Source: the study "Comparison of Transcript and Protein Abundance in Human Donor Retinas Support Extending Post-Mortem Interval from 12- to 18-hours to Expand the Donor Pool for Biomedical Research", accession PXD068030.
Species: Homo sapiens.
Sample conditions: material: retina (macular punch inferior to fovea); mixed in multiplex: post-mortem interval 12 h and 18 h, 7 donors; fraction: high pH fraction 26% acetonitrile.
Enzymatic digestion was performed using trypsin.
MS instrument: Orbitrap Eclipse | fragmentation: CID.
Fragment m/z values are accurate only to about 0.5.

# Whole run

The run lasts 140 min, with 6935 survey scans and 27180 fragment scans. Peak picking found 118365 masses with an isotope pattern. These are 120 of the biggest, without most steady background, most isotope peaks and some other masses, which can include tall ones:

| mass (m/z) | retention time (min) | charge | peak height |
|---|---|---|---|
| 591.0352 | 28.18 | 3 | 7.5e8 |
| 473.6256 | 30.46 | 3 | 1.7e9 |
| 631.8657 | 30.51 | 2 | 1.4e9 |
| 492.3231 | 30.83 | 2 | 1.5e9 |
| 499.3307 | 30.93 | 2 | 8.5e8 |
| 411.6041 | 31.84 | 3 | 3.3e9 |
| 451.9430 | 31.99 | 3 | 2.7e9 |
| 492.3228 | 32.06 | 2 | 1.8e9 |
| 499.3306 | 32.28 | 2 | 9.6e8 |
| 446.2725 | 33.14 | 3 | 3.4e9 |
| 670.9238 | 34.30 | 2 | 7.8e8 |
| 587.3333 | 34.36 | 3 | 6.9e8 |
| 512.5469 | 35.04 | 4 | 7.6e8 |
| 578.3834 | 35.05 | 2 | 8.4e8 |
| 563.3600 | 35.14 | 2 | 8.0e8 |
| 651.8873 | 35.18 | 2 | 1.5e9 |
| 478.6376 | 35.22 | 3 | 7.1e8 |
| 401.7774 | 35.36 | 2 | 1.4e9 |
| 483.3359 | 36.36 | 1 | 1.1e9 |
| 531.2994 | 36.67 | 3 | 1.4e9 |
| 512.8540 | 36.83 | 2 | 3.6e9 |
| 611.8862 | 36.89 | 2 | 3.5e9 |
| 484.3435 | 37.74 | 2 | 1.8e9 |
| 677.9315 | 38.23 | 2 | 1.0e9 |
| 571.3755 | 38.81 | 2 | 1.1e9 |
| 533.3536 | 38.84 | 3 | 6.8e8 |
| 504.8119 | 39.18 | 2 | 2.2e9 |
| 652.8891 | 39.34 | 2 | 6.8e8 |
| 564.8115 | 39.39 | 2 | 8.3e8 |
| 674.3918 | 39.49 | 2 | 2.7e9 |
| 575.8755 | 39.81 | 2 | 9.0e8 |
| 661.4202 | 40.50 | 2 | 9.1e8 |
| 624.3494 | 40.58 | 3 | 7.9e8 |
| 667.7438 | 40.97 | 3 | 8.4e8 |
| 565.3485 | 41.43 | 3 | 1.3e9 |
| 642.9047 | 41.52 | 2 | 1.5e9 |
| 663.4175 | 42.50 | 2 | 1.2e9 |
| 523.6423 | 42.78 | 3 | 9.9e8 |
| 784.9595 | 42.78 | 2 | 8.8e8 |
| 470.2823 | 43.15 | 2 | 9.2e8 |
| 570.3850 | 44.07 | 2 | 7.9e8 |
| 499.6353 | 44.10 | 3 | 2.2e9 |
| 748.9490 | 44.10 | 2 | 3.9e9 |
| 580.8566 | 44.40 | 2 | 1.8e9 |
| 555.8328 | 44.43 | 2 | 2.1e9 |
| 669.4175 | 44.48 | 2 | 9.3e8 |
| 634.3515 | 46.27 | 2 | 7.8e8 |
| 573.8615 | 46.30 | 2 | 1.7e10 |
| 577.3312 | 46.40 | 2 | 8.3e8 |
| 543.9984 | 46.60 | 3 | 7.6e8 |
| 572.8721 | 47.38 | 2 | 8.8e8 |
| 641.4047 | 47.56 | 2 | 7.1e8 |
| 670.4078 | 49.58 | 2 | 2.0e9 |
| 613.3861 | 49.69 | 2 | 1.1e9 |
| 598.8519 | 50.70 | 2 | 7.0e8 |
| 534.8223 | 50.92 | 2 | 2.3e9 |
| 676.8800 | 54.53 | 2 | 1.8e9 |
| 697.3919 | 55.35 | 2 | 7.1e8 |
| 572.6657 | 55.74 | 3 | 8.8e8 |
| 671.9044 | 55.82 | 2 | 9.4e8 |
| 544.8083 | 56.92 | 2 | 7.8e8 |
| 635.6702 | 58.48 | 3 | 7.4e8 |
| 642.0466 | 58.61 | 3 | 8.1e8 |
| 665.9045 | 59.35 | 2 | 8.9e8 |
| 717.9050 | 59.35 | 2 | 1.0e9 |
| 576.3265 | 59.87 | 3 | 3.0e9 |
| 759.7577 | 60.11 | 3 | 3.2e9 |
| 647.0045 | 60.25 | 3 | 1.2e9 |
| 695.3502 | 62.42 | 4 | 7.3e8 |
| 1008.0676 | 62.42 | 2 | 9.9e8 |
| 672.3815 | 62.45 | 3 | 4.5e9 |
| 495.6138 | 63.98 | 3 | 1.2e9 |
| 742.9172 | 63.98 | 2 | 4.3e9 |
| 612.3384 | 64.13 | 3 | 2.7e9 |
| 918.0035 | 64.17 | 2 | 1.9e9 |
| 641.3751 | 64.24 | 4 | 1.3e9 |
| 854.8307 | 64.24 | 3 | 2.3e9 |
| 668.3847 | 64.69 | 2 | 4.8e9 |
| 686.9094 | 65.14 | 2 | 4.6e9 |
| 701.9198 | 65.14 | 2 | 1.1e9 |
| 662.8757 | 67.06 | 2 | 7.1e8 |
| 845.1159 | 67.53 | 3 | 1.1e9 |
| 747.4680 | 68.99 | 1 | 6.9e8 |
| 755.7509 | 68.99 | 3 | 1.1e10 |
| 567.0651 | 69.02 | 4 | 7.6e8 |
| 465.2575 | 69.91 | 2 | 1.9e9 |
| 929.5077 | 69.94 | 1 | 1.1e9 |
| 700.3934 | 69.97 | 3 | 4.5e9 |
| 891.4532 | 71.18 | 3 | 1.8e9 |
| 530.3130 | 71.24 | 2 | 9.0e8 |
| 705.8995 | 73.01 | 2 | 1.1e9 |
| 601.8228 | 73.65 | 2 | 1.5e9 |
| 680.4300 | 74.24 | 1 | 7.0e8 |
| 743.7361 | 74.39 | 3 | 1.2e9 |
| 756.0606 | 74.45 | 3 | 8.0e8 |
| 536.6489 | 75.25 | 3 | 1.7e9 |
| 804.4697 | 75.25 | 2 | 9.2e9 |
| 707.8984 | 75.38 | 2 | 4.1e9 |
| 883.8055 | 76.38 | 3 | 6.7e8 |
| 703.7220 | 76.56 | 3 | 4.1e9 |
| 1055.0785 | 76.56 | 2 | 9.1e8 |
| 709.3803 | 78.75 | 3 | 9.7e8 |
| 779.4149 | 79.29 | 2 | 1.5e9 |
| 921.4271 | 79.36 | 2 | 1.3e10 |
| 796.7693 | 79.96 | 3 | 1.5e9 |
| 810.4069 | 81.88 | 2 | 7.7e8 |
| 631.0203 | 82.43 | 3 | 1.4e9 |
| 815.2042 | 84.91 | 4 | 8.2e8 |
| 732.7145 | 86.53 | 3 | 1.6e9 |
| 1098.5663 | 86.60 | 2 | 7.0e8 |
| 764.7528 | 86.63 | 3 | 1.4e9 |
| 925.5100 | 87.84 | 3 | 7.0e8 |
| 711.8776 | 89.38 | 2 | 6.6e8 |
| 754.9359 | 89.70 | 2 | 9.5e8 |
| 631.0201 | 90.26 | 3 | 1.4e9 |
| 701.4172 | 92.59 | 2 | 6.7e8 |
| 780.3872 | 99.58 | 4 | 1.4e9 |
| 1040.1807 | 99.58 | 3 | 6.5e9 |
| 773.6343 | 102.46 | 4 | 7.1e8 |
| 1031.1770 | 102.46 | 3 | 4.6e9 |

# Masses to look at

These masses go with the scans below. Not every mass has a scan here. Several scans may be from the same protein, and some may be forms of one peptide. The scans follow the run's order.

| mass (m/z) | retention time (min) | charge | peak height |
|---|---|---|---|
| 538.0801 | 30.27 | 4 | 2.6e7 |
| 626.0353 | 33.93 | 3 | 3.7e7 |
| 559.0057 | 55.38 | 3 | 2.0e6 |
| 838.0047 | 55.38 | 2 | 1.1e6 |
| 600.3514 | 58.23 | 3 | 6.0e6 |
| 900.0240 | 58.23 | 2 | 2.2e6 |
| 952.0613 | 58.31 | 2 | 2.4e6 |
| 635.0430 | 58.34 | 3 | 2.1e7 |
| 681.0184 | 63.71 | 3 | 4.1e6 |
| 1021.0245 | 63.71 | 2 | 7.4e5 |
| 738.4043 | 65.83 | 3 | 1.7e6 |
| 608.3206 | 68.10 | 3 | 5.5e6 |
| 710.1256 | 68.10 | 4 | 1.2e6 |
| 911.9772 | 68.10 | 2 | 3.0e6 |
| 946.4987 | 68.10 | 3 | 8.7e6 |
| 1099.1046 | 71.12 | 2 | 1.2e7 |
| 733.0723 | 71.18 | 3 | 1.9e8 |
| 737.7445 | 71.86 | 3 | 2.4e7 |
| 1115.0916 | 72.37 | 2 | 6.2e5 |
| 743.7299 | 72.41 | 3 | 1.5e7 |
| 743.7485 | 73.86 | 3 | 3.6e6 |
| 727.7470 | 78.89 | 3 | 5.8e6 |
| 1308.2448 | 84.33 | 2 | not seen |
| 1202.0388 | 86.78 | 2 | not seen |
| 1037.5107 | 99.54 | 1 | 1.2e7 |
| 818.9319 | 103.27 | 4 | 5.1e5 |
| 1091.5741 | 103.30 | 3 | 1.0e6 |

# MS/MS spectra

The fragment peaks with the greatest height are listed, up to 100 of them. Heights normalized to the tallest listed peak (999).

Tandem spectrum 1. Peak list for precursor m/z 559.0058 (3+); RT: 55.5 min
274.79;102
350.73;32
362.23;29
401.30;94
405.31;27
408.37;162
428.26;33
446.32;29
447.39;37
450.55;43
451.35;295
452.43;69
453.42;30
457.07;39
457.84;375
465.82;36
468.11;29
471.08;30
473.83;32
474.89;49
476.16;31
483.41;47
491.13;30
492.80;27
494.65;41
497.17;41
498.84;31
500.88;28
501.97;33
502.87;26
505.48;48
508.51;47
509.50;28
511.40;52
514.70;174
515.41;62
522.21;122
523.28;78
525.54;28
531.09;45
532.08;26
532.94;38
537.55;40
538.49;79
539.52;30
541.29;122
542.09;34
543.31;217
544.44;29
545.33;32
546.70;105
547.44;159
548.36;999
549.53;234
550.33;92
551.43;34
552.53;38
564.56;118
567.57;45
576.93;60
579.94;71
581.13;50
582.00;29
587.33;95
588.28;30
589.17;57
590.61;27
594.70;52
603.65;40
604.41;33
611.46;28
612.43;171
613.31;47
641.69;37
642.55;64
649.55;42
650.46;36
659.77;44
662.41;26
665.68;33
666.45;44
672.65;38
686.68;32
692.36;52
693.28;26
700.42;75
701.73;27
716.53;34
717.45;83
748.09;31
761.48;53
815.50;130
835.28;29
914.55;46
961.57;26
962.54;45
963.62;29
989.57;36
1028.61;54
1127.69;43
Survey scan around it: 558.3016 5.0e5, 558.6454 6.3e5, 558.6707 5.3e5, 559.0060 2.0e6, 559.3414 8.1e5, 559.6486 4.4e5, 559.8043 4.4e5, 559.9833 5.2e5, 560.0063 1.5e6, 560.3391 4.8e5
Potential peptides:
- [TMTpro]-GPQIDVNVPK[TMTpro] - 99%
Source protein: Protein AHNAK2 (AHNAK2, Q8IVF2)
Ions assigned: 451.35 y1+, 548.36 y2+, 274.79 y2++, 761.48 y4+, 362.23 b1+, 587.33 b3+, 700.42 b4+, 815.50 b5+, 408.37 b5++, 914.55 b6+, 457.84 b6++, 1028.61 b7+, 514.70 b7++, 1127.69 b8+, 564.56 b8++, 452.43 y1+ iso1, 549.53 y2+ iso1, 588.28 b3+ iso1

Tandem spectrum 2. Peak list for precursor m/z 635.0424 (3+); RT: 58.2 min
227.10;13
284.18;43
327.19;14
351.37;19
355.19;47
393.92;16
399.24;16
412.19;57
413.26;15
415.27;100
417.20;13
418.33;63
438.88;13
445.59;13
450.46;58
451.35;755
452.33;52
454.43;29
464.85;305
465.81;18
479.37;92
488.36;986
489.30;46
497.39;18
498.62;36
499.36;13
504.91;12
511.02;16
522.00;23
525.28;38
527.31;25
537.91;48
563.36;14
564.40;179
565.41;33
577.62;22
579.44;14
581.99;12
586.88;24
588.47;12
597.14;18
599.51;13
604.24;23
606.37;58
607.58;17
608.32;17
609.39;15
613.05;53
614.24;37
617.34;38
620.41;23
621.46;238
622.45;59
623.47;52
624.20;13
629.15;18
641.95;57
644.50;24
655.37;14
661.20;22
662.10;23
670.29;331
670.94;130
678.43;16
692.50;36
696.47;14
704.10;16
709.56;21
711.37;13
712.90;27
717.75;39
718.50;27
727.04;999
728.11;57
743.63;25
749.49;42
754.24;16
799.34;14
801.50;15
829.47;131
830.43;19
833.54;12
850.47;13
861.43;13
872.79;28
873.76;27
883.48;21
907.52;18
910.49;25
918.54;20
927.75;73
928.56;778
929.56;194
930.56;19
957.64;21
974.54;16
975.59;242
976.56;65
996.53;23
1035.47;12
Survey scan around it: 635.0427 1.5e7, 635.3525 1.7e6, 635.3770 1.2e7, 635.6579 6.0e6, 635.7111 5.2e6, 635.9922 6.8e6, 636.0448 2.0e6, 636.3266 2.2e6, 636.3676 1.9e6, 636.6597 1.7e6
Potential peptides:
- [TMTpro]-LPEGQVPEGAGLK[TMTpro] - 99%
Source protein: Protein AHNAK2 (AHNAK2, Q8IVF2)
Ions assigned: 451.35 y1+, 564.40 y2+, 621.46 y3+, 692.50 y4+, 749.49 y5+, 975.59 y7+, 488.36 y7++, 537.91 y8++, 743.63 y12++, 418.33 b1+, 644.50 b3+, 829.47 b5+, 415.27 b5++, 928.56 b6+, 464.85 b6++, 606.37 b9++, 641.95 b10++, 670.29 b11++, 727.04 b12++, 479.37 y7-H2O++, 452.33 y1+ iso1, 565.41 y2+ iso1, 622.45 y3+ iso1, 830.43 b5+ iso1, 929.56 b6+ iso1, 976.56 y7+ iso1

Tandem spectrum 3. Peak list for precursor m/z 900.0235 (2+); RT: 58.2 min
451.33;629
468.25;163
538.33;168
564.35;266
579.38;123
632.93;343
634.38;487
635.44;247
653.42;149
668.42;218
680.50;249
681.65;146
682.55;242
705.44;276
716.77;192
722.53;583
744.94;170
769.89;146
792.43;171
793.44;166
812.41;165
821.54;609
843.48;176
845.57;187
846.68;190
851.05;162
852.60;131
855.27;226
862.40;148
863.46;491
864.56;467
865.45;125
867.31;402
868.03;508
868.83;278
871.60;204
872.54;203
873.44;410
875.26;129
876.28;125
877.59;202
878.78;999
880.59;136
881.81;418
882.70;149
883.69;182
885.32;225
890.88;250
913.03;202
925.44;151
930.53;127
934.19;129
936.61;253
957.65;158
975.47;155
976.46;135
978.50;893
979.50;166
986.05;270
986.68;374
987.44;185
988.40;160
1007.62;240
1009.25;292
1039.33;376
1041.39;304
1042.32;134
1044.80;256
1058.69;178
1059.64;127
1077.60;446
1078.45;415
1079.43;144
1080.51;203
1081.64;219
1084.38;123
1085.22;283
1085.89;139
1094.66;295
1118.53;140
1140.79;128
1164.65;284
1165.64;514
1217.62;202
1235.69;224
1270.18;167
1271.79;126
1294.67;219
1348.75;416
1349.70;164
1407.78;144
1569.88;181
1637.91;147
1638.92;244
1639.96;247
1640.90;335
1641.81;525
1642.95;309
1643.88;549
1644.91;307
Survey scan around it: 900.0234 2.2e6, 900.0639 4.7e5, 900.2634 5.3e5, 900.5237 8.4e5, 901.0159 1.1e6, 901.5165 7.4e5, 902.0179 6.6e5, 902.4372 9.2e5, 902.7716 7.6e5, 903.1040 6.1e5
Potential peptides:
- [TMTpro]-SIEASADVSALK[TMTpro] - 99%
Source protein: Protein AHNAK2 (AHNAK2, Q8IVF2)
Ions assigned: 451.33 y1+, 564.35 y2+, 635.44 y3+, 722.53 y4+, 821.54 y5+, 936.61 y6+, 1007.62 y7+, 1094.66 y8+, 1165.64 y9+, 1294.67 y10+, 1407.78 y11+, 634.38 b3+, 705.44 b4+, 792.43 b5+, 863.46 b6+, 978.50 b7+, 1077.60 b8+, 1164.65 b9+, 1235.69 b10+, 1348.75 b11+, 1217.62 b10-H2O+, 890.88 precursor-H2O++, 979.50 b7+ iso1, 1349.70 b11+ iso1

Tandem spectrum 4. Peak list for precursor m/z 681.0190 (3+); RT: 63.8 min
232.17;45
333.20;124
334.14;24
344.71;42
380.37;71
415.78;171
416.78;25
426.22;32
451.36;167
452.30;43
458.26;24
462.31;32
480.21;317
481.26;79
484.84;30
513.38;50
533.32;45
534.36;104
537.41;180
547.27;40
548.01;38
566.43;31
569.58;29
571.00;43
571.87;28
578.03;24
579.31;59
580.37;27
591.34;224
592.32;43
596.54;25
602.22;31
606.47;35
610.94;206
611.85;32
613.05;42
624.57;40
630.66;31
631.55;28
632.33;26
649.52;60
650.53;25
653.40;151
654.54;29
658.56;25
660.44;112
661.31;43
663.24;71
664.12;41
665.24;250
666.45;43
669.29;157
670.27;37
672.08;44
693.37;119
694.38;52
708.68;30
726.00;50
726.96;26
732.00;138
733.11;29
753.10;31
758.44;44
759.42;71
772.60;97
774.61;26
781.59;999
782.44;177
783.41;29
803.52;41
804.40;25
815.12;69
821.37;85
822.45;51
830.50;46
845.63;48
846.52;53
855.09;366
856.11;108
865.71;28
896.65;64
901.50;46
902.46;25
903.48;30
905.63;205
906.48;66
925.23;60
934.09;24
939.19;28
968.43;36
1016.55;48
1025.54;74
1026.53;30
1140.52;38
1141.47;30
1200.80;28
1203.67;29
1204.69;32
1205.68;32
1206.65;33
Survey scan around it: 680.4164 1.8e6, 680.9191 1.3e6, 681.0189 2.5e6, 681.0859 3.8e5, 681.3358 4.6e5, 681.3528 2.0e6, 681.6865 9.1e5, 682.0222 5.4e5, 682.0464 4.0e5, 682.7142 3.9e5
Potential peptides:
- [TMTpro]-ASGAPAAADGFQNVFTGR - 99%
Source protein: Formin-2 (FMN2, Q9NZ56)
Ions assigned: 232.17 y2+, 333.20 y3+, 480.21 y4+, 579.31 y5+, 693.37 y6+, 821.37 y7+, 968.43 y8+, 1025.54 y9+, 1140.52 y10+, 591.34 b4+, 759.42 b6+, 830.50 b7+, 415.78 b7++, 901.50 b8+, 451.36 b8++, 1016.55 b9+, 537.41 b10++, 610.94 b11++, 732.00 b13++, 781.59 b14++, 855.09 b15++, 905.63 b16++, 772.60 b14-H2O++, 660.44 a5+, 481.26 y4+ iso1, 580.37 y5+ iso1, 592.32 b4+ iso1, 694.38 y6+ iso1, 822.45 y7+ iso1, 902.46 b8+ iso1, 1026.53 y9+ iso1, 1141.47 y10+ iso1

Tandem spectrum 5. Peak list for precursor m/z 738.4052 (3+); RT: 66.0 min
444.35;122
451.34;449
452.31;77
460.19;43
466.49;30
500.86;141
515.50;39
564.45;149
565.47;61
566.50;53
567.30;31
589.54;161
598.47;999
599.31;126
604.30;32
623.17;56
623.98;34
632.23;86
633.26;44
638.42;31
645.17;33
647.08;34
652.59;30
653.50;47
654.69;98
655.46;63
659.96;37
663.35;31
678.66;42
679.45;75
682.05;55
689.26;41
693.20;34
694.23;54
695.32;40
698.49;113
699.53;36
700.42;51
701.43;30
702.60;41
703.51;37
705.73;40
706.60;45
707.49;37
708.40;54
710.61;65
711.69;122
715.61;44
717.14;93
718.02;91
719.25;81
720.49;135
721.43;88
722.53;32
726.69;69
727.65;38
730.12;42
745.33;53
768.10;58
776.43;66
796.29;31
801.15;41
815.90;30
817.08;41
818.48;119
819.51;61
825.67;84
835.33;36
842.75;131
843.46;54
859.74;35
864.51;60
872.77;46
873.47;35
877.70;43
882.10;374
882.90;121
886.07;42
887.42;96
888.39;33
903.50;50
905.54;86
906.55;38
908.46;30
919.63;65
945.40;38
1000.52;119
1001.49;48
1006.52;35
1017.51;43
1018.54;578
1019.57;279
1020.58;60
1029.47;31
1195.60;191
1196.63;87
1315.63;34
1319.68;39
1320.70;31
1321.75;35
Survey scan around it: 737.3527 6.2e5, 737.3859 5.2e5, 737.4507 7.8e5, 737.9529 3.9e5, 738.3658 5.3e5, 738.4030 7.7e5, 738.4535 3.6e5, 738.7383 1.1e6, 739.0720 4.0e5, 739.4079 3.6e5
Potential peptides:
- [TMTpro]-VEADVSLPSM[Oxidation]QGDLK[TMTpro] - 99%
Source protein: Protein AHNAK2 (AHNAK2, Q8IVF2)
Ions assigned: 451.34 y1+, 564.45 y2+, 679.45 y3+, 864.51 y5+, 1195.60 y8+, 598.47 y8++, 654.69 y9++, 698.49 y10++, 604.30 b3+, 818.48 b5+, 905.54 b6+, 1018.54 b7+, 825.67 b13++, 882.10 b14++, 589.54 y8-H2O++, 887.42 b6-H2O+, 500.86 b7-H2O++, 452.31 y1+ iso1, 565.47 y2+ iso1, 819.51 b5+ iso1, 888.39 b6-H2O+ iso1, 906.55 b6+ iso1, 1019.57 b7+ iso1, 1196.63 y8+ iso1

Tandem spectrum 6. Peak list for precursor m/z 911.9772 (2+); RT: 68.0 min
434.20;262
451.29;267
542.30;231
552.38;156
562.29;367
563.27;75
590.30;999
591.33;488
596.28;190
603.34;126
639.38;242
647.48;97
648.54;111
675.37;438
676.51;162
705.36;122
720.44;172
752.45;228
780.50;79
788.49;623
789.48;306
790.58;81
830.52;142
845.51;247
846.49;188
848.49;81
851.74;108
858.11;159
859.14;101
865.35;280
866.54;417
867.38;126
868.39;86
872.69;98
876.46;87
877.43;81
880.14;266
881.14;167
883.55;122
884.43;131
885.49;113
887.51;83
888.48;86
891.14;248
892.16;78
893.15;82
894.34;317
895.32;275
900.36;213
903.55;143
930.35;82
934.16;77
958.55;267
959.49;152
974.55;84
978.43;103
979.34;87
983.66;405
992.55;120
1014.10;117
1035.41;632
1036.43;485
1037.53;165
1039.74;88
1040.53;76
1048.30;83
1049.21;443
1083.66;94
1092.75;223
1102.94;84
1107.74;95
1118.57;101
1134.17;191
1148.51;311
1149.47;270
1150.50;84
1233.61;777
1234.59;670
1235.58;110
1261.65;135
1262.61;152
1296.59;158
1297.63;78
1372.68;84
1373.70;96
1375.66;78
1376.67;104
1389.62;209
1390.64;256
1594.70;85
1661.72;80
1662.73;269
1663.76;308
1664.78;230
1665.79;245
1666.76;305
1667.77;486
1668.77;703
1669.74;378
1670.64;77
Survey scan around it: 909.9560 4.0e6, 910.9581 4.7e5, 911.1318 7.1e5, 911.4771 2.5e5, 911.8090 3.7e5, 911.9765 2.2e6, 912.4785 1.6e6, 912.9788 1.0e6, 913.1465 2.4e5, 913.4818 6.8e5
Potential peptides:
- [TMTpro]-EQLLGIC[Carbamidomethyl]DAALC[Carbamidomethyl]R - 99%
Source protein: Single-strand selective monofunctional uracil DNA glycosylase (SMUG1, Q53HV7)
Ions assigned: 590.30 y5+, 705.36 y6+, 865.35 y7+, 978.43 y8+, 1035.41 y9+, 1148.51 y10+, 1261.65 y11+, 1389.62 y12+, 434.20 b1+, 562.29 b2+, 675.37 b3+, 788.49 b4+, 845.51 b5+, 958.55 b6+, 1118.57 b7+, 1233.61 b8+, 1375.66 b10+, 1372.68 y12-NH3+, 563.27 b2+ iso1, 591.33 y5+ iso1, 676.51 b3+ iso1, 789.48 b4+ iso1, 959.49 b6+ iso1, 1036.43 y9+ iso1, 1149.47 y10+ iso1, 1234.59 b8+ iso1

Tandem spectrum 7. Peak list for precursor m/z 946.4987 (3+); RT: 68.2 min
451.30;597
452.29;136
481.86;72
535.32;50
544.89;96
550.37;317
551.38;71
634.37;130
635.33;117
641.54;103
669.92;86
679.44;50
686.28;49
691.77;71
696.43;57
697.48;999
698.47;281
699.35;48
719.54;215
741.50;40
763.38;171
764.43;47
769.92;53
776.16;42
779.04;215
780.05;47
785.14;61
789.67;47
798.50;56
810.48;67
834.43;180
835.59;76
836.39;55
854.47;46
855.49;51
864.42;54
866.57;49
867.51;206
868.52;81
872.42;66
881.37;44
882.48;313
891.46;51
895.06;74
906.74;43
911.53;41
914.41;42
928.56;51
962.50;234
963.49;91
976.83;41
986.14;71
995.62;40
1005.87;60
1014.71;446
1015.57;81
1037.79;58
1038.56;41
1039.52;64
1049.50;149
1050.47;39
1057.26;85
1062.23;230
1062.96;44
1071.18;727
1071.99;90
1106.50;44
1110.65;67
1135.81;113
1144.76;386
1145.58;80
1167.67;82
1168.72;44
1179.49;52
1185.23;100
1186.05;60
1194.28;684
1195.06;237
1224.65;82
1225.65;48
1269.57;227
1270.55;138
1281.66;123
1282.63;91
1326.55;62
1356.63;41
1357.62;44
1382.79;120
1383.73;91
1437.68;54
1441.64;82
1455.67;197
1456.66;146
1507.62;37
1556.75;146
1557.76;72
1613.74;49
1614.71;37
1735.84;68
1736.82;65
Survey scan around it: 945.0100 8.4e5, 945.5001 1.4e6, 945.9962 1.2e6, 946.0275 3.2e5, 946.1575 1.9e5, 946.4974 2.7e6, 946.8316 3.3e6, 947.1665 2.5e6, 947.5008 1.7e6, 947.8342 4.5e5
Potential peptides:
- [TMTpro]-TEVEAGASGYSVTGGGDQGIFVK[TMTpro] - 99%
Source protein: Protein AHNAK2 (AHNAK2, Q8IVF2)
Ions assigned: 451.30 y1+, 550.37 y2+, 697.48 y3+, 810.48 y4+, 867.51 y5+, 995.62 y6+, 1110.65 y7+, 1167.67 y8+, 1224.65 y9+, 1281.66 y10+, 641.54 y10++, 1382.79 y11+, 691.77 y11++, 741.50 y12++, 785.14 y13++, 866.57 y14++, 895.06 y15++, 535.32 b2+, 634.37 b3+, 763.38 b4+, 834.43 b5+, 891.46 b6+, 962.50 b7+, 1049.50 b8+, 1106.50 b9+, 1269.57 b10+, 1356.63 b11+, 1455.67 b12+, 1556.75 b13+, 779.04 b13++, 1613.74 b14+, 864.42 b16++, 986.14 b18++, 1014.71 b19++, 1071.18 b20++, 1144.76 b21++, 1194.28 b22++, 679.44 y3-H2O+, 669.92 b11-H2O++, 1437.68 b12-H2O+, 719.54 b12-H2O++, 1062.23 b20-H2O++, 1135.81 b21-H2O++, 1185.23 b22-H2O++, 452.29 y1+ iso1, 551.38 y2+ iso1, 698.47 y3+ iso1, 764.43 b4+ iso1, 835.59 b5+ iso1, 868.52 y5+ iso1, 963.49 b7+ iso1, 1050.47 b8+ iso1, 1168.72 y8+ iso1, 1225.65 y9+ iso1, 1270.55 b10+ iso1, 1282.63 y10+ iso1, 1357.62 b11+ iso1, 1383.73 y11+ iso1, 1456.66 b12+ iso1, 1557.76 b13+ iso1, 1614.71 b14+ iso1

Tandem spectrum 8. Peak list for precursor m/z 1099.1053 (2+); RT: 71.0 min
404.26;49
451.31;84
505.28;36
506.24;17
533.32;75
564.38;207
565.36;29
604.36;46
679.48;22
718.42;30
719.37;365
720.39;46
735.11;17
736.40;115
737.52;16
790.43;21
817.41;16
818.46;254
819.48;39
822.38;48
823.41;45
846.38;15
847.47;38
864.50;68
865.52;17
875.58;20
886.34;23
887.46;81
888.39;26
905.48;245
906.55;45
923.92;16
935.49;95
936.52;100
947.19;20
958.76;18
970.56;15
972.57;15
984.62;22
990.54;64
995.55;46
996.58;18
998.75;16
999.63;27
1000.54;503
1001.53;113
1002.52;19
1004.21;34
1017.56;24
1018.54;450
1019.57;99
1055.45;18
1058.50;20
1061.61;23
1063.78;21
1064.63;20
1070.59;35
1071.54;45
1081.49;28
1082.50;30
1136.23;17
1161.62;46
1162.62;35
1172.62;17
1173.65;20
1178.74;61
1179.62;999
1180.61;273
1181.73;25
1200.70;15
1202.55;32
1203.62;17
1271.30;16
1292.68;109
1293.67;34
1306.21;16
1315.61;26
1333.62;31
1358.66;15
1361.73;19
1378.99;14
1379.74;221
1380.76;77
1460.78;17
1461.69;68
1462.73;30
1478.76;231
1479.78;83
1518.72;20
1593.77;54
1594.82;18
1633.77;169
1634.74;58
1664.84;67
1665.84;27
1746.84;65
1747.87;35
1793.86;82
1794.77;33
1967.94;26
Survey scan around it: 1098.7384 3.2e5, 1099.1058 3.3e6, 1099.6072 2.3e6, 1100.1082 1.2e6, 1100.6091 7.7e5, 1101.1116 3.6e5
Relative to scan 5, this peptide measures about 16.00 Da lighter. The peaks in common include that scan's b3+, b5+, b6+, b7+, y1+, y2+, y3+ and y5+. Shifted by that mass: scan 5's y8+ to 1179.62.
Potential peptides:
- [TMTpro]-VEADVSLPSMQGDLK[TMTpro] - 99%
Source protein: Protein AHNAK2 (AHNAK2, Q8IVF2)
Ions assigned: 451.31 y1+, 564.38 y2+, 679.48 y3+, 736.40 y4+, 864.50 y5+, 995.55 y6+, 1082.50 y7+, 1179.62 y8+, 1292.68 y9+, 1379.74 y10+, 1478.76 y11+, 1593.77 y12+, 1664.84 y13+, 1793.86 y14+, 404.26 b1+, 533.32 b2+, 604.36 b3+, 719.37 b4+, 818.46 b5+, 905.48 b6+, 1018.54 b7+, 1202.55 b9+, 1333.62 b10+, 1461.69 b11+, 1518.72 b12+, 1633.77 b13+, 1746.84 b14+, 718.42 y4-H2O+, 847.47 y5-NH3+, 1161.62 y8-H2O+, 1361.73 y10-H2O+, 1460.78 y11-H2O+, 887.46 b6-H2O+, 1000.54 b7-H2O+, 1315.61 b10-H2O+, 505.28 a2+, 790.43 a5+, 990.54 a7+, 565.36 y2+ iso1, 720.39 b4+ iso1, 737.52 y4+ iso1, 819.48 b5+ iso1, 865.52 y5+ iso1, 888.39 b6-H2O+ iso1, 906.55 b6+ iso1, 996.58 y6+ iso1, 1001.53 b7-H2O+ iso1, 1019.57 b7+ iso1, 1180.61 y8+ iso1, 1203.62 b9+ iso1, 1293.67 y9+ iso1, 1380.76 y10+ iso1, 1462.73 b11+ iso1, 1479.78 y11+ iso1, 1594.82 y12+ iso1, 1634.74 b13+ iso1, 1665.84 y13+ iso1, 1747.87 b14+ iso1, 1794.77 y14+ iso1

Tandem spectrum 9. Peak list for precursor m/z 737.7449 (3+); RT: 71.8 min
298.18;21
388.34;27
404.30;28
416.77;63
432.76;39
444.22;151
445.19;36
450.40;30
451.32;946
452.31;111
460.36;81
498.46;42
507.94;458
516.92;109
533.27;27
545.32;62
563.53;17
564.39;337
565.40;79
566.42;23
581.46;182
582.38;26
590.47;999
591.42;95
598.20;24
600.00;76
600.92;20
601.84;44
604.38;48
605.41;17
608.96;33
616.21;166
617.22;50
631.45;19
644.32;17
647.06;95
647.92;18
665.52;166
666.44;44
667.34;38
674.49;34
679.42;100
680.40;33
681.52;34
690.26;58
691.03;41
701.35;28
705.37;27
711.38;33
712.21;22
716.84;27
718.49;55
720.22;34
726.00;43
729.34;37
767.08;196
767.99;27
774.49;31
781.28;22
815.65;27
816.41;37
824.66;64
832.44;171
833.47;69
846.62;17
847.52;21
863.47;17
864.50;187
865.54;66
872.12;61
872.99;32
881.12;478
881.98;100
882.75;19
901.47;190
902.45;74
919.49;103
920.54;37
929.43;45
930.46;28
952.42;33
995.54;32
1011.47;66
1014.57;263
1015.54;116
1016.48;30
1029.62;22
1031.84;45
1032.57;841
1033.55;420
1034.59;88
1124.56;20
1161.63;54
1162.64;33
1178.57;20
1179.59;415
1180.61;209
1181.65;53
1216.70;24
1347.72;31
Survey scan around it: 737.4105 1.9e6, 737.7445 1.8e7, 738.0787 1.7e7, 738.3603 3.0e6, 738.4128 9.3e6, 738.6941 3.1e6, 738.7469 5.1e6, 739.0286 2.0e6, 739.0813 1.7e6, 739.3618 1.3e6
Potential peptides:
- [TMTpro]-VEADLSLPSMQGDLK[TMTpro] - 55%
- [TMTpro]-VEAEVSLPSMQGDLK[TMTpro] - 35%
Different peptides fit this precursor.
Ions assigned, assuming the first: 451.32 y1+, 564.39 y2+, 679.42 y3+, 864.50 y5+, 995.54 y6+, 1179.59 y8+, 590.47 y8++, 647.06 y9++, 404.30 b1+, 533.27 b2+, 604.38 b3+, 832.44 b5+, 919.49 b6+, 460.36 b6++, 1032.57 b7+, 516.92 b7++, 1216.70 b9+, 1347.72 b10+, 767.08 b12++, 881.12 b14++, 1161.63 y8-H2O+, 581.46 y8-H2O++, 701.35 b4-H2O+, 901.47 b6-H2O+, 1014.57 b7-H2O+, 507.94 b7-H2O++, 665.52 b10-H2O++, 452.31 y1+ iso1, 605.41 b3+ iso1, 680.40 y3+ iso1, 833.47 b5+ iso1, 865.54 y5+ iso1, 902.45 b6-H2O+ iso1, 920.54 b6+ iso1, 1015.54 b7-H2O+ iso1, 1033.55 b7+ iso1, 1180.61 y8+ iso1

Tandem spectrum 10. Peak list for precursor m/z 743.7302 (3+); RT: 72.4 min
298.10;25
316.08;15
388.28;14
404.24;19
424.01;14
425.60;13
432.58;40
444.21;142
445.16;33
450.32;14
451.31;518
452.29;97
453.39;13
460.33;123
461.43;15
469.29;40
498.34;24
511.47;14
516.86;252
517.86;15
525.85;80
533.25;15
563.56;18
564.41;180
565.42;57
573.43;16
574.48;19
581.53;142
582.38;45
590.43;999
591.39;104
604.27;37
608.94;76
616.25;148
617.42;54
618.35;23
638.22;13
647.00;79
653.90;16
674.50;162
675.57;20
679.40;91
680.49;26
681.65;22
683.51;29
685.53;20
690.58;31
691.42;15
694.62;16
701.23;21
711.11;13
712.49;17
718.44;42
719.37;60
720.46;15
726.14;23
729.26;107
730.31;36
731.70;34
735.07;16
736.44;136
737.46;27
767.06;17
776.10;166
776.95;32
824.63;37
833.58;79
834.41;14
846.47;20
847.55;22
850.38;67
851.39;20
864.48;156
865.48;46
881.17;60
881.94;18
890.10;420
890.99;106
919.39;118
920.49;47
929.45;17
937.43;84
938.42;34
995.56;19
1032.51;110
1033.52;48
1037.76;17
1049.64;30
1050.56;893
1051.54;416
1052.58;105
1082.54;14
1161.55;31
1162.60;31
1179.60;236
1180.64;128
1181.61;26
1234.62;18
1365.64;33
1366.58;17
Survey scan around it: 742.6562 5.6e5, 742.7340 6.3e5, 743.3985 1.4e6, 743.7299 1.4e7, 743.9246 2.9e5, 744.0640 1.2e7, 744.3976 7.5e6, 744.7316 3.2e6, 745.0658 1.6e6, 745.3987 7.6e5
Potential peptides:
- [TMTpro]-VEADMSLPSMQGDLK[TMTpro] - 99%
Source protein: Protein AHNAK2 (AHNAK2, Q8IVF2)
Ions assigned: 451.31 y1+, 564.41 y2+, 679.40 y3+, 736.44 y4+, 864.48 y5+, 498.34 y6++, 1082.54 y7+, 1179.60 y8+, 590.43 y8++, 647.00 y9++, 690.58 y10++, 604.27 b3+, 850.38 b5+, 937.43 b6+, 1050.56 b7+, 525.85 b7++, 1234.62 b9+, 1365.64 b10+, 683.51 b10++, 776.10 b12++, 890.10 b14++, 718.44 y4-H2O+, 846.47 y5-H2O+, 847.55 y5-NH3+, 581.53 y8-H2O++, 919.39 b6-H2O+, 1032.51 b7-H2O+, 516.86 b7-H2O++, 608.94 b9-H2O++, 674.50 b10-H2O++, 452.29 y1+ iso1, 680.49 y3+ iso1, 737.46 y4+ iso1, 851.39 b5+ iso1, 865.48 y5+ iso1, 920.49 b6-H2O+ iso1, 938.42 b6+ iso1, 1033.52 b7-H2O+ iso1, 1051.54 b7+ iso1, 1180.64 y8+ iso1, 1366.58 b10+ iso1

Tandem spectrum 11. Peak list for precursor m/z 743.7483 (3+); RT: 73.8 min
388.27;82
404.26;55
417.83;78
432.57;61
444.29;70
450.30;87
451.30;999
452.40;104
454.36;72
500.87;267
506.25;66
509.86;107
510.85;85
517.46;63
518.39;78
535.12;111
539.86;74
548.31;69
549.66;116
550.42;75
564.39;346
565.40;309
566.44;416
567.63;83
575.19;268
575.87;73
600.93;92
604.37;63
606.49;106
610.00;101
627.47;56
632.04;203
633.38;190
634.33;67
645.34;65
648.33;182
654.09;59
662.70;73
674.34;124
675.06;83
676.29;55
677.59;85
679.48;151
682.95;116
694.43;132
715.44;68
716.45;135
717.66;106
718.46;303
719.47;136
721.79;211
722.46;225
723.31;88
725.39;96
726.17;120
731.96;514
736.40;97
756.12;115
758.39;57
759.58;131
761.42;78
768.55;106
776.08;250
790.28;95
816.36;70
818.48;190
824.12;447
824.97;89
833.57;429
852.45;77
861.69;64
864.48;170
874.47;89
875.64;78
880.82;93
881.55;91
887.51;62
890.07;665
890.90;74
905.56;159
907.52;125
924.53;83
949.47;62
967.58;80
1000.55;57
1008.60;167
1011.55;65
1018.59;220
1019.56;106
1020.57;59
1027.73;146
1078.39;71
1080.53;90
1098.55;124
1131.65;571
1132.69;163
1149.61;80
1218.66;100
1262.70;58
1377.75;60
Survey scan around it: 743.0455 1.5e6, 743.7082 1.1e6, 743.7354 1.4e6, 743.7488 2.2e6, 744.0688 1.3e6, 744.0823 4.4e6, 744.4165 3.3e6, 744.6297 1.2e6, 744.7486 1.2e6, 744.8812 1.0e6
Potential peptides:
- [TMTpro]-VEADVSLLSM[Oxidation]QGDLK[TMTpro] - 99%
Source protein: Protein AHNAK2 (AHNAK2, Q8IVF2)
Ions assigned: 451.30 y1+, 564.39 y2+, 679.48 y3+, 736.40 y4+, 864.48 y5+, 1011.55 y6+, 506.25 y6++, 1098.55 y7+, 606.49 y8++, 756.12 y11++, 404.26 b1+, 604.37 b3+, 818.48 b5+, 905.56 b6+, 1018.59 b7+, 509.86 b7++, 1131.65 b8+, 566.44 b8++, 1218.66 b9+, 610.00 b9++, 776.08 b12++, 833.57 b13++, 890.07 b14++, 718.46 y4-H2O+, 887.51 b6-H2O+, 1000.55 b7-H2O+, 500.87 b7-H2O++, 600.93 b9-H2O++, 674.34 b10-H2O++, 452.40 y1+ iso1, 1019.56 b7+ iso1, 1132.69 b8+ iso1

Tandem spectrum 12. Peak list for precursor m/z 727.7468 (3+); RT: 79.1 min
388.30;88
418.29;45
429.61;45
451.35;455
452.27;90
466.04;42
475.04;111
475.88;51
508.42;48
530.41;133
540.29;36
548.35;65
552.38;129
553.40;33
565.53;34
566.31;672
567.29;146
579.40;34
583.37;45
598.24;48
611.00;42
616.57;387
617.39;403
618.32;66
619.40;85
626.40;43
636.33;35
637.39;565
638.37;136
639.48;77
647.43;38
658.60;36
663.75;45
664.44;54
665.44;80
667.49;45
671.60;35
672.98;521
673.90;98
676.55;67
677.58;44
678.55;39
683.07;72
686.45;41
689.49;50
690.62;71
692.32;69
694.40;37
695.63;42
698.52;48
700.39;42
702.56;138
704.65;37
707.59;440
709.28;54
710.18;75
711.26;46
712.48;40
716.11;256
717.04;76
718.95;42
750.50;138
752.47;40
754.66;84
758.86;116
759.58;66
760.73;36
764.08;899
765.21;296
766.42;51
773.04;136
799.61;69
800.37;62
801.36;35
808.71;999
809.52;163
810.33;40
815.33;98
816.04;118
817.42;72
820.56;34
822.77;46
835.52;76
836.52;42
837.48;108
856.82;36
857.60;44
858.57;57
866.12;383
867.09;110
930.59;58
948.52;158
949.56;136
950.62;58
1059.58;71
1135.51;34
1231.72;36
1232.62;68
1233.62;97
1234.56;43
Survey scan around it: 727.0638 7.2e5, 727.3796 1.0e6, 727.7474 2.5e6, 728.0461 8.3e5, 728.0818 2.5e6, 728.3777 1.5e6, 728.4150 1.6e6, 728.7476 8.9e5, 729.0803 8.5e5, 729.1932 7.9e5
Potential peptides:
- [TMTpro]-LDGVQLEGDLSLADK[TMTpro] - 80%
- [TMTpro]-LDAGRLEGDLSLADK[TMTpro] - 10%
- [TMTpro]-LDGARLEGDLSLADK[TMTpro] - 10%
Different peptides fit this precursor.
Source protein: Protein AHNAK2 (AHNAK2, Q8IVF2), if the peptide is right
Ions assigned, assuming the first: 451.35 y1+, 566.31 y2+, 637.39 y3+, 750.50 y4+, 837.48 y5+, 418.29 b1+, 689.49 b4+, 817.42 b5+, 930.59 b6+, 1059.58 b7+, 530.41 b7++, 1231.72 b9+, 616.57 b9++, 672.98 b10++, 773.04 b12++, 808.71 b13++, 866.12 b14++, 619.40 y3-H2O+, 816.04 y13-H2O++, 707.59 b11-H2O++, 764.08 b12-H2O++, 452.27 y1+ iso1, 567.29 y2+ iso1, 638.37 y3+ iso1

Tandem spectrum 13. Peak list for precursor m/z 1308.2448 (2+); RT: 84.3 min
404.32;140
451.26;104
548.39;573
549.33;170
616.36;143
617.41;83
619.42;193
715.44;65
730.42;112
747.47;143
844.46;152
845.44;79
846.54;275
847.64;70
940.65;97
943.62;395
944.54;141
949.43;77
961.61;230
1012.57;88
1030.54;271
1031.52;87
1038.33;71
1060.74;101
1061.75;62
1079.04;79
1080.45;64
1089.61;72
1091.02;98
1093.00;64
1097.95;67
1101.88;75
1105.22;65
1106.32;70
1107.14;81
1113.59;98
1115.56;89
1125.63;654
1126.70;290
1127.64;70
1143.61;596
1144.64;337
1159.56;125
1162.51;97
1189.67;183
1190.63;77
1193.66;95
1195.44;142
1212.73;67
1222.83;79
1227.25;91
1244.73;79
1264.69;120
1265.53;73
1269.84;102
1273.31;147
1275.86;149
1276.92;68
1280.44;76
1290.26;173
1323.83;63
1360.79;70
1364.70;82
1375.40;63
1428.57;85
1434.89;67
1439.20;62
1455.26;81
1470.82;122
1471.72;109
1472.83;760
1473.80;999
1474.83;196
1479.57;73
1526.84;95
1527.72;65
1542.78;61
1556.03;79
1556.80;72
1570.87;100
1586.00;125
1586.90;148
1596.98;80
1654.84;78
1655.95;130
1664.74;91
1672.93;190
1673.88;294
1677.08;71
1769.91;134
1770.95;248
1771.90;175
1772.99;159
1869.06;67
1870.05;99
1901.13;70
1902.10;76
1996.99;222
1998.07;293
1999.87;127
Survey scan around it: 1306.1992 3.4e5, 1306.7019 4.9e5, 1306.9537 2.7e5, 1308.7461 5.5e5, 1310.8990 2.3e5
Potential peptides:
- [TMTpro]-VPDVEVSLPSVEVDVQAPK[TMTpro] - 99%
Source protein: Protein AHNAK2 (AHNAK2, Q8IVF2)
Ions assigned: 451.26 y1+, 548.39 y2+, 619.42 y3+, 747.47 y4+, 846.54 y5+, 961.61 y6+, 1060.74 y7+, 1189.67 y8+, 1472.83 y11+, 1586.00 y12+, 1672.93 y13+, 1901.13 y15+, 404.32 b1+, 616.36 b3+, 715.44 b4+, 844.46 b5+, 943.62 b6+, 1030.54 b7+, 1143.61 b8+, 1556.03 b12+, 1769.91 b14+, 1869.06 b15+, 1996.99 b16+, 730.42 y4-NH3+, 1655.95 y13-NH3+, 1012.57 b7-H2O+, 1125.63 b8-H2O+, 1222.83 b9-H2O+, 1212.73 a9+, 549.33 y2+ iso1, 845.44 b5+ iso1, 847.64 y5+ iso1, 1031.52 b7+ iso1, 1061.75 y7+ iso1, 1126.70 b8-H2O+ iso1, 1144.64 b8+ iso1, 1190.63 y8+ iso1, 1586.90 y12+ iso1, 1902.10 y15+ iso1, 1998.07 b16+ iso1

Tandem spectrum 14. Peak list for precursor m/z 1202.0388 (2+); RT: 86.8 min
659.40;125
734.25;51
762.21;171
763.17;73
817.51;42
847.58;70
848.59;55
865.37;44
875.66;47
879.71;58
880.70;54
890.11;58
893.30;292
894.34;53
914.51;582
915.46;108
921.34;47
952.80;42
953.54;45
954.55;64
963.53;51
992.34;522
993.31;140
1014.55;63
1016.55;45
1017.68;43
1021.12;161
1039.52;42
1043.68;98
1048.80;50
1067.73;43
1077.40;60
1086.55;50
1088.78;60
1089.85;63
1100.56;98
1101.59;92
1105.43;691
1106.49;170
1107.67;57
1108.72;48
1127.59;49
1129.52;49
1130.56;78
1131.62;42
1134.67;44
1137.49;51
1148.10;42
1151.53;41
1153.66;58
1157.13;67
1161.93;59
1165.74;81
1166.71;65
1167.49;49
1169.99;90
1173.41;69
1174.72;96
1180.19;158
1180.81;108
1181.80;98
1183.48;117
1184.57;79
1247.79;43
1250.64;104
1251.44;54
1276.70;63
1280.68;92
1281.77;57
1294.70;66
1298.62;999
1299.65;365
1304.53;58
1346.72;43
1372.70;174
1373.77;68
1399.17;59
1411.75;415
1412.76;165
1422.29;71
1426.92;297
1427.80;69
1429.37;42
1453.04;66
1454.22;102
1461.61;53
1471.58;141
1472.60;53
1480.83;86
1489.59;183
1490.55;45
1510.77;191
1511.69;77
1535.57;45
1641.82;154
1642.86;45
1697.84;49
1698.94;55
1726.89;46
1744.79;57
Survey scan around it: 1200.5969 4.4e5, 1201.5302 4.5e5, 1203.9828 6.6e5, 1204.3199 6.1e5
Potential peptides:
- [Acetyl]-C[Carbamidomethyl]DC[Carbamidomethyl]FHMVLPTWPGTPGSVSGR - 99%
Source protein: Protein AHNAK2 (AHNAK2, Q8IVF2)
Ions assigned: 659.40 y7+, 817.51 y9+, 914.51 y10+, 1100.56 y11+, 1298.62 y13+, 1411.75 y14+, 1510.77 y15+, 1641.82 y16+, 963.53 y18++, 1043.68 y19++, 762.21 b5+, 893.30 b6+, 992.34 b7+, 1105.43 b8+, 1489.59 b11+, 1744.79 b14+, 1183.48 y12-H2O+, 1280.68 y13-H2O+, 1471.58 b11-H2O+, 734.25 a5+, 865.37 a6+, 1077.40 a8+, 1461.61 a11+, 763.17 b5+ iso1, 894.34 b6+ iso1, 915.46 y10+ iso1, 993.31 b7+ iso1, 1106.49 b8+ iso1, 1281.77 y13-H2O+ iso1, 1299.65 y13+ iso1, 1412.76 y14+ iso1, 1472.60 b11-H2O+ iso1, 1490.55 b11+ iso1, 1511.69 y15+ iso1, 1642.86 y16+ iso1

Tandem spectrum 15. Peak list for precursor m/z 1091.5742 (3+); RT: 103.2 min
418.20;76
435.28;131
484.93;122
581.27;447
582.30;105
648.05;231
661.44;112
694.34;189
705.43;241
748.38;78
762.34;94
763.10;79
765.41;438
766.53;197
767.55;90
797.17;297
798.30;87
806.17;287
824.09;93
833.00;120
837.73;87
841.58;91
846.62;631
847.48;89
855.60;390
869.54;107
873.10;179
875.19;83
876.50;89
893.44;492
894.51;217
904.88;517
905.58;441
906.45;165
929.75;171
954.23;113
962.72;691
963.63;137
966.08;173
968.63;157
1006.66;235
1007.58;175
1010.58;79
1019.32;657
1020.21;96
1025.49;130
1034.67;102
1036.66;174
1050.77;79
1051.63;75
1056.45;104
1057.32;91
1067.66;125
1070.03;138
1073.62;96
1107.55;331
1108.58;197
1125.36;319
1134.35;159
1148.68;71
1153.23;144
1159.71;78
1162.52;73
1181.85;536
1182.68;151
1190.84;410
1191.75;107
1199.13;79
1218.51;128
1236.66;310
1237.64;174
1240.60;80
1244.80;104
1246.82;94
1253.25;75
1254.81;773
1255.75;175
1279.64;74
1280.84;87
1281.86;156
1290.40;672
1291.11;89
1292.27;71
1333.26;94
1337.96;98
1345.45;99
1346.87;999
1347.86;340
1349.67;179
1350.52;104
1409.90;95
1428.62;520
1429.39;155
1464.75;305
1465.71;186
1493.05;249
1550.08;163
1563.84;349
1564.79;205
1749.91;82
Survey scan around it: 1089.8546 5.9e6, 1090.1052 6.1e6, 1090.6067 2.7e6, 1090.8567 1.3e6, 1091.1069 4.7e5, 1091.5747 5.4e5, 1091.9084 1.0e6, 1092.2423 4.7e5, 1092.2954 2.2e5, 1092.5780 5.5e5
Potential peptides:
- [TMTpro]-DIQHAVVNLDNSVVDLETLQALYENR - 99%
Source protein: Formin-2 (FMN2, Q9NZ56)
Ions assigned: 418.20 y3+, 581.27 y4+, 694.34 y5+, 765.41 y6+, 893.44 y7+, 1006.66 y8+, 1107.55 y9+, 1236.66 y10+, 1349.67 y11+, 1464.75 y12+, 1563.84 y13+, 1749.91 y15+, 1153.23 y20++, 661.44 b3+, 869.54 b5+, 435.28 b5++, 968.63 b6+, 484.93 b6++, 1067.66 b7+, 648.05 b9++, 1409.90 b10+, 705.43 b10++, 762.34 b11++, 806.17 b12++, 855.60 b13++, 904.88 b14++, 962.72 b15++, 1019.32 b16++, 1134.35 b18++, 1190.84 b19++, 1254.81 b20++, 1290.40 b21++, 1346.87 b22++, 1428.62 b23++, 1493.05 b24++, 1550.08 b25++, 748.38 y6-NH3+, 846.62 b13-H2O++, 1337.96 b22-H2O++, 1181.85 b19-H2O++ or b8+, 582.30 y4+ iso1, 766.53 y6+ iso1, 894.51 y7+ iso1, 1007.58 y8+ iso1, 1108.58 y9+ iso1, 1237.64 y10+ iso1, 1350.52 y11+ iso1, 1465.71 y12+ iso1, 1564.79 y13+ iso1

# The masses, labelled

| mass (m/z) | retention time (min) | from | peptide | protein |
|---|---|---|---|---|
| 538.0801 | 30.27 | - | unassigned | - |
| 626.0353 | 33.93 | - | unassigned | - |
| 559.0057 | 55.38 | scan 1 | [TMTpro]-GPQIDVNVPK[TMTpro] | AHNAK2 |
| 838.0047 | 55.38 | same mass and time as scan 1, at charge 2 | [TMTpro]-GPQIDVNVPK[TMTpro] | AHNAK2 |
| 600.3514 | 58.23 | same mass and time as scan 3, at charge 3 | [TMTpro]-SIEASADVSALK[TMTpro] | AHNAK2 |
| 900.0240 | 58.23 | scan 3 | [TMTpro]-SIEASADVSALK[TMTpro] | AHNAK2 |
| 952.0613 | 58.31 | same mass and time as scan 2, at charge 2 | [TMTpro]-LPEGQVPEGAGLK[TMTpro] | AHNAK2 |
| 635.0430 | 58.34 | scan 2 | [TMTpro]-LPEGQVPEGAGLK[TMTpro] | AHNAK2 |
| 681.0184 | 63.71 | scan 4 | [TMTpro]-ASGAPAAADGFQNVFTGR | FMN2 |
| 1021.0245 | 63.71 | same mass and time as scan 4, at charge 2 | [TMTpro]-ASGAPAAADGFQNVFTGR | FMN2 |
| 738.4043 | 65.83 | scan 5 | [TMTpro]-VEADVSLPSM[Oxidation]QGDLK[TMTpro] | AHNAK2 |
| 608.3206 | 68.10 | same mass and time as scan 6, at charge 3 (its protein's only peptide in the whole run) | [TMTpro]-EQLLGIC[Carbamidomethyl]DAALC[Carbamidomethyl]R | SMUG1 (rests on one peptide) |
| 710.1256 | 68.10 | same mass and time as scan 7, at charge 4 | [TMTpro]-TEVEAGASGYSVTGGGDQGIFVK[TMTpro] | AHNAK2 |
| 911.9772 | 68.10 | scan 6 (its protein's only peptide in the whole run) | [TMTpro]-EQLLGIC[Carbamidomethyl]DAALC[Carbamidomethyl]R | SMUG1 (rests on one peptide) |
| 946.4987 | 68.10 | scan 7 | [TMTpro]-TEVEAGASGYSVTGGGDQGIFVK[TMTpro] | AHNAK2 |
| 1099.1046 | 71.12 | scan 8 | [TMTpro]-VEADVSLPSMQGDLK[TMTpro] | AHNAK2 |
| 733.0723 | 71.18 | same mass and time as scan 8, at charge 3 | [TMTpro]-VEADVSLPSMQGDLK[TMTpro] | AHNAK2 |
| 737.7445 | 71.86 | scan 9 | [TMTpro]-VEADLSLPSMQGDLK[TMTpro] (uncertain) | - |
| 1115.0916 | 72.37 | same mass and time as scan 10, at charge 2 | [TMTpro]-VEADMSLPSMQGDLK[TMTpro] | AHNAK2 |
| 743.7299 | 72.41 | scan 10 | [TMTpro]-VEADMSLPSMQGDLK[TMTpro] | AHNAK2 |
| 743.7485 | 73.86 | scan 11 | [TMTpro]-VEADVSLLSM[Oxidation]QGDLK[TMTpro] | AHNAK2 |
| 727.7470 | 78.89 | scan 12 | [TMTpro]-LDGVQLEGDLSLADK[TMTpro] (uncertain) | AHNAK2, if the peptide is right |
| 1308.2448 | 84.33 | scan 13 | [TMTpro]-VPDVEVSLPSVEVDVQAPK[TMTpro] | AHNAK2 |
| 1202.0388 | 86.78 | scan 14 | [Acetyl]-C[Carbamidomethyl]DC[Carbamidomethyl]FHMVLPTWPGTPGSVSGR | AHNAK2 |
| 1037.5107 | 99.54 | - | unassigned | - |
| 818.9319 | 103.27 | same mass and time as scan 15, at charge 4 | [TMTpro]-DIQHAVVNLDNSVVDLETLQALYENR | FMN2 |
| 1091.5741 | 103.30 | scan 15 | [TMTpro]-DIQHAVVNLDNSVVDLETLQALYENR | FMN2 |

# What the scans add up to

- Scans 1, 2, 3, 5, 7, 8, 10, 11, 13 and 14: 9 peptides of Protein AHNAK2 (AHNAK2, Q8IVF2). These scans cover residues 2-22, 117-139, 705-719, 1193-1207, 1358-1372, 1891-1903, 2336-2347, 3594-3612 and 4398-4407 of its 5795 residues. Scan 12 may belong here too.
- Scans 4 and 15: 2 peptides of Formin-2 (FMN2, Q9NZ56). These scans cover residues 523-540 and 1381-1406 of its 1722 residues.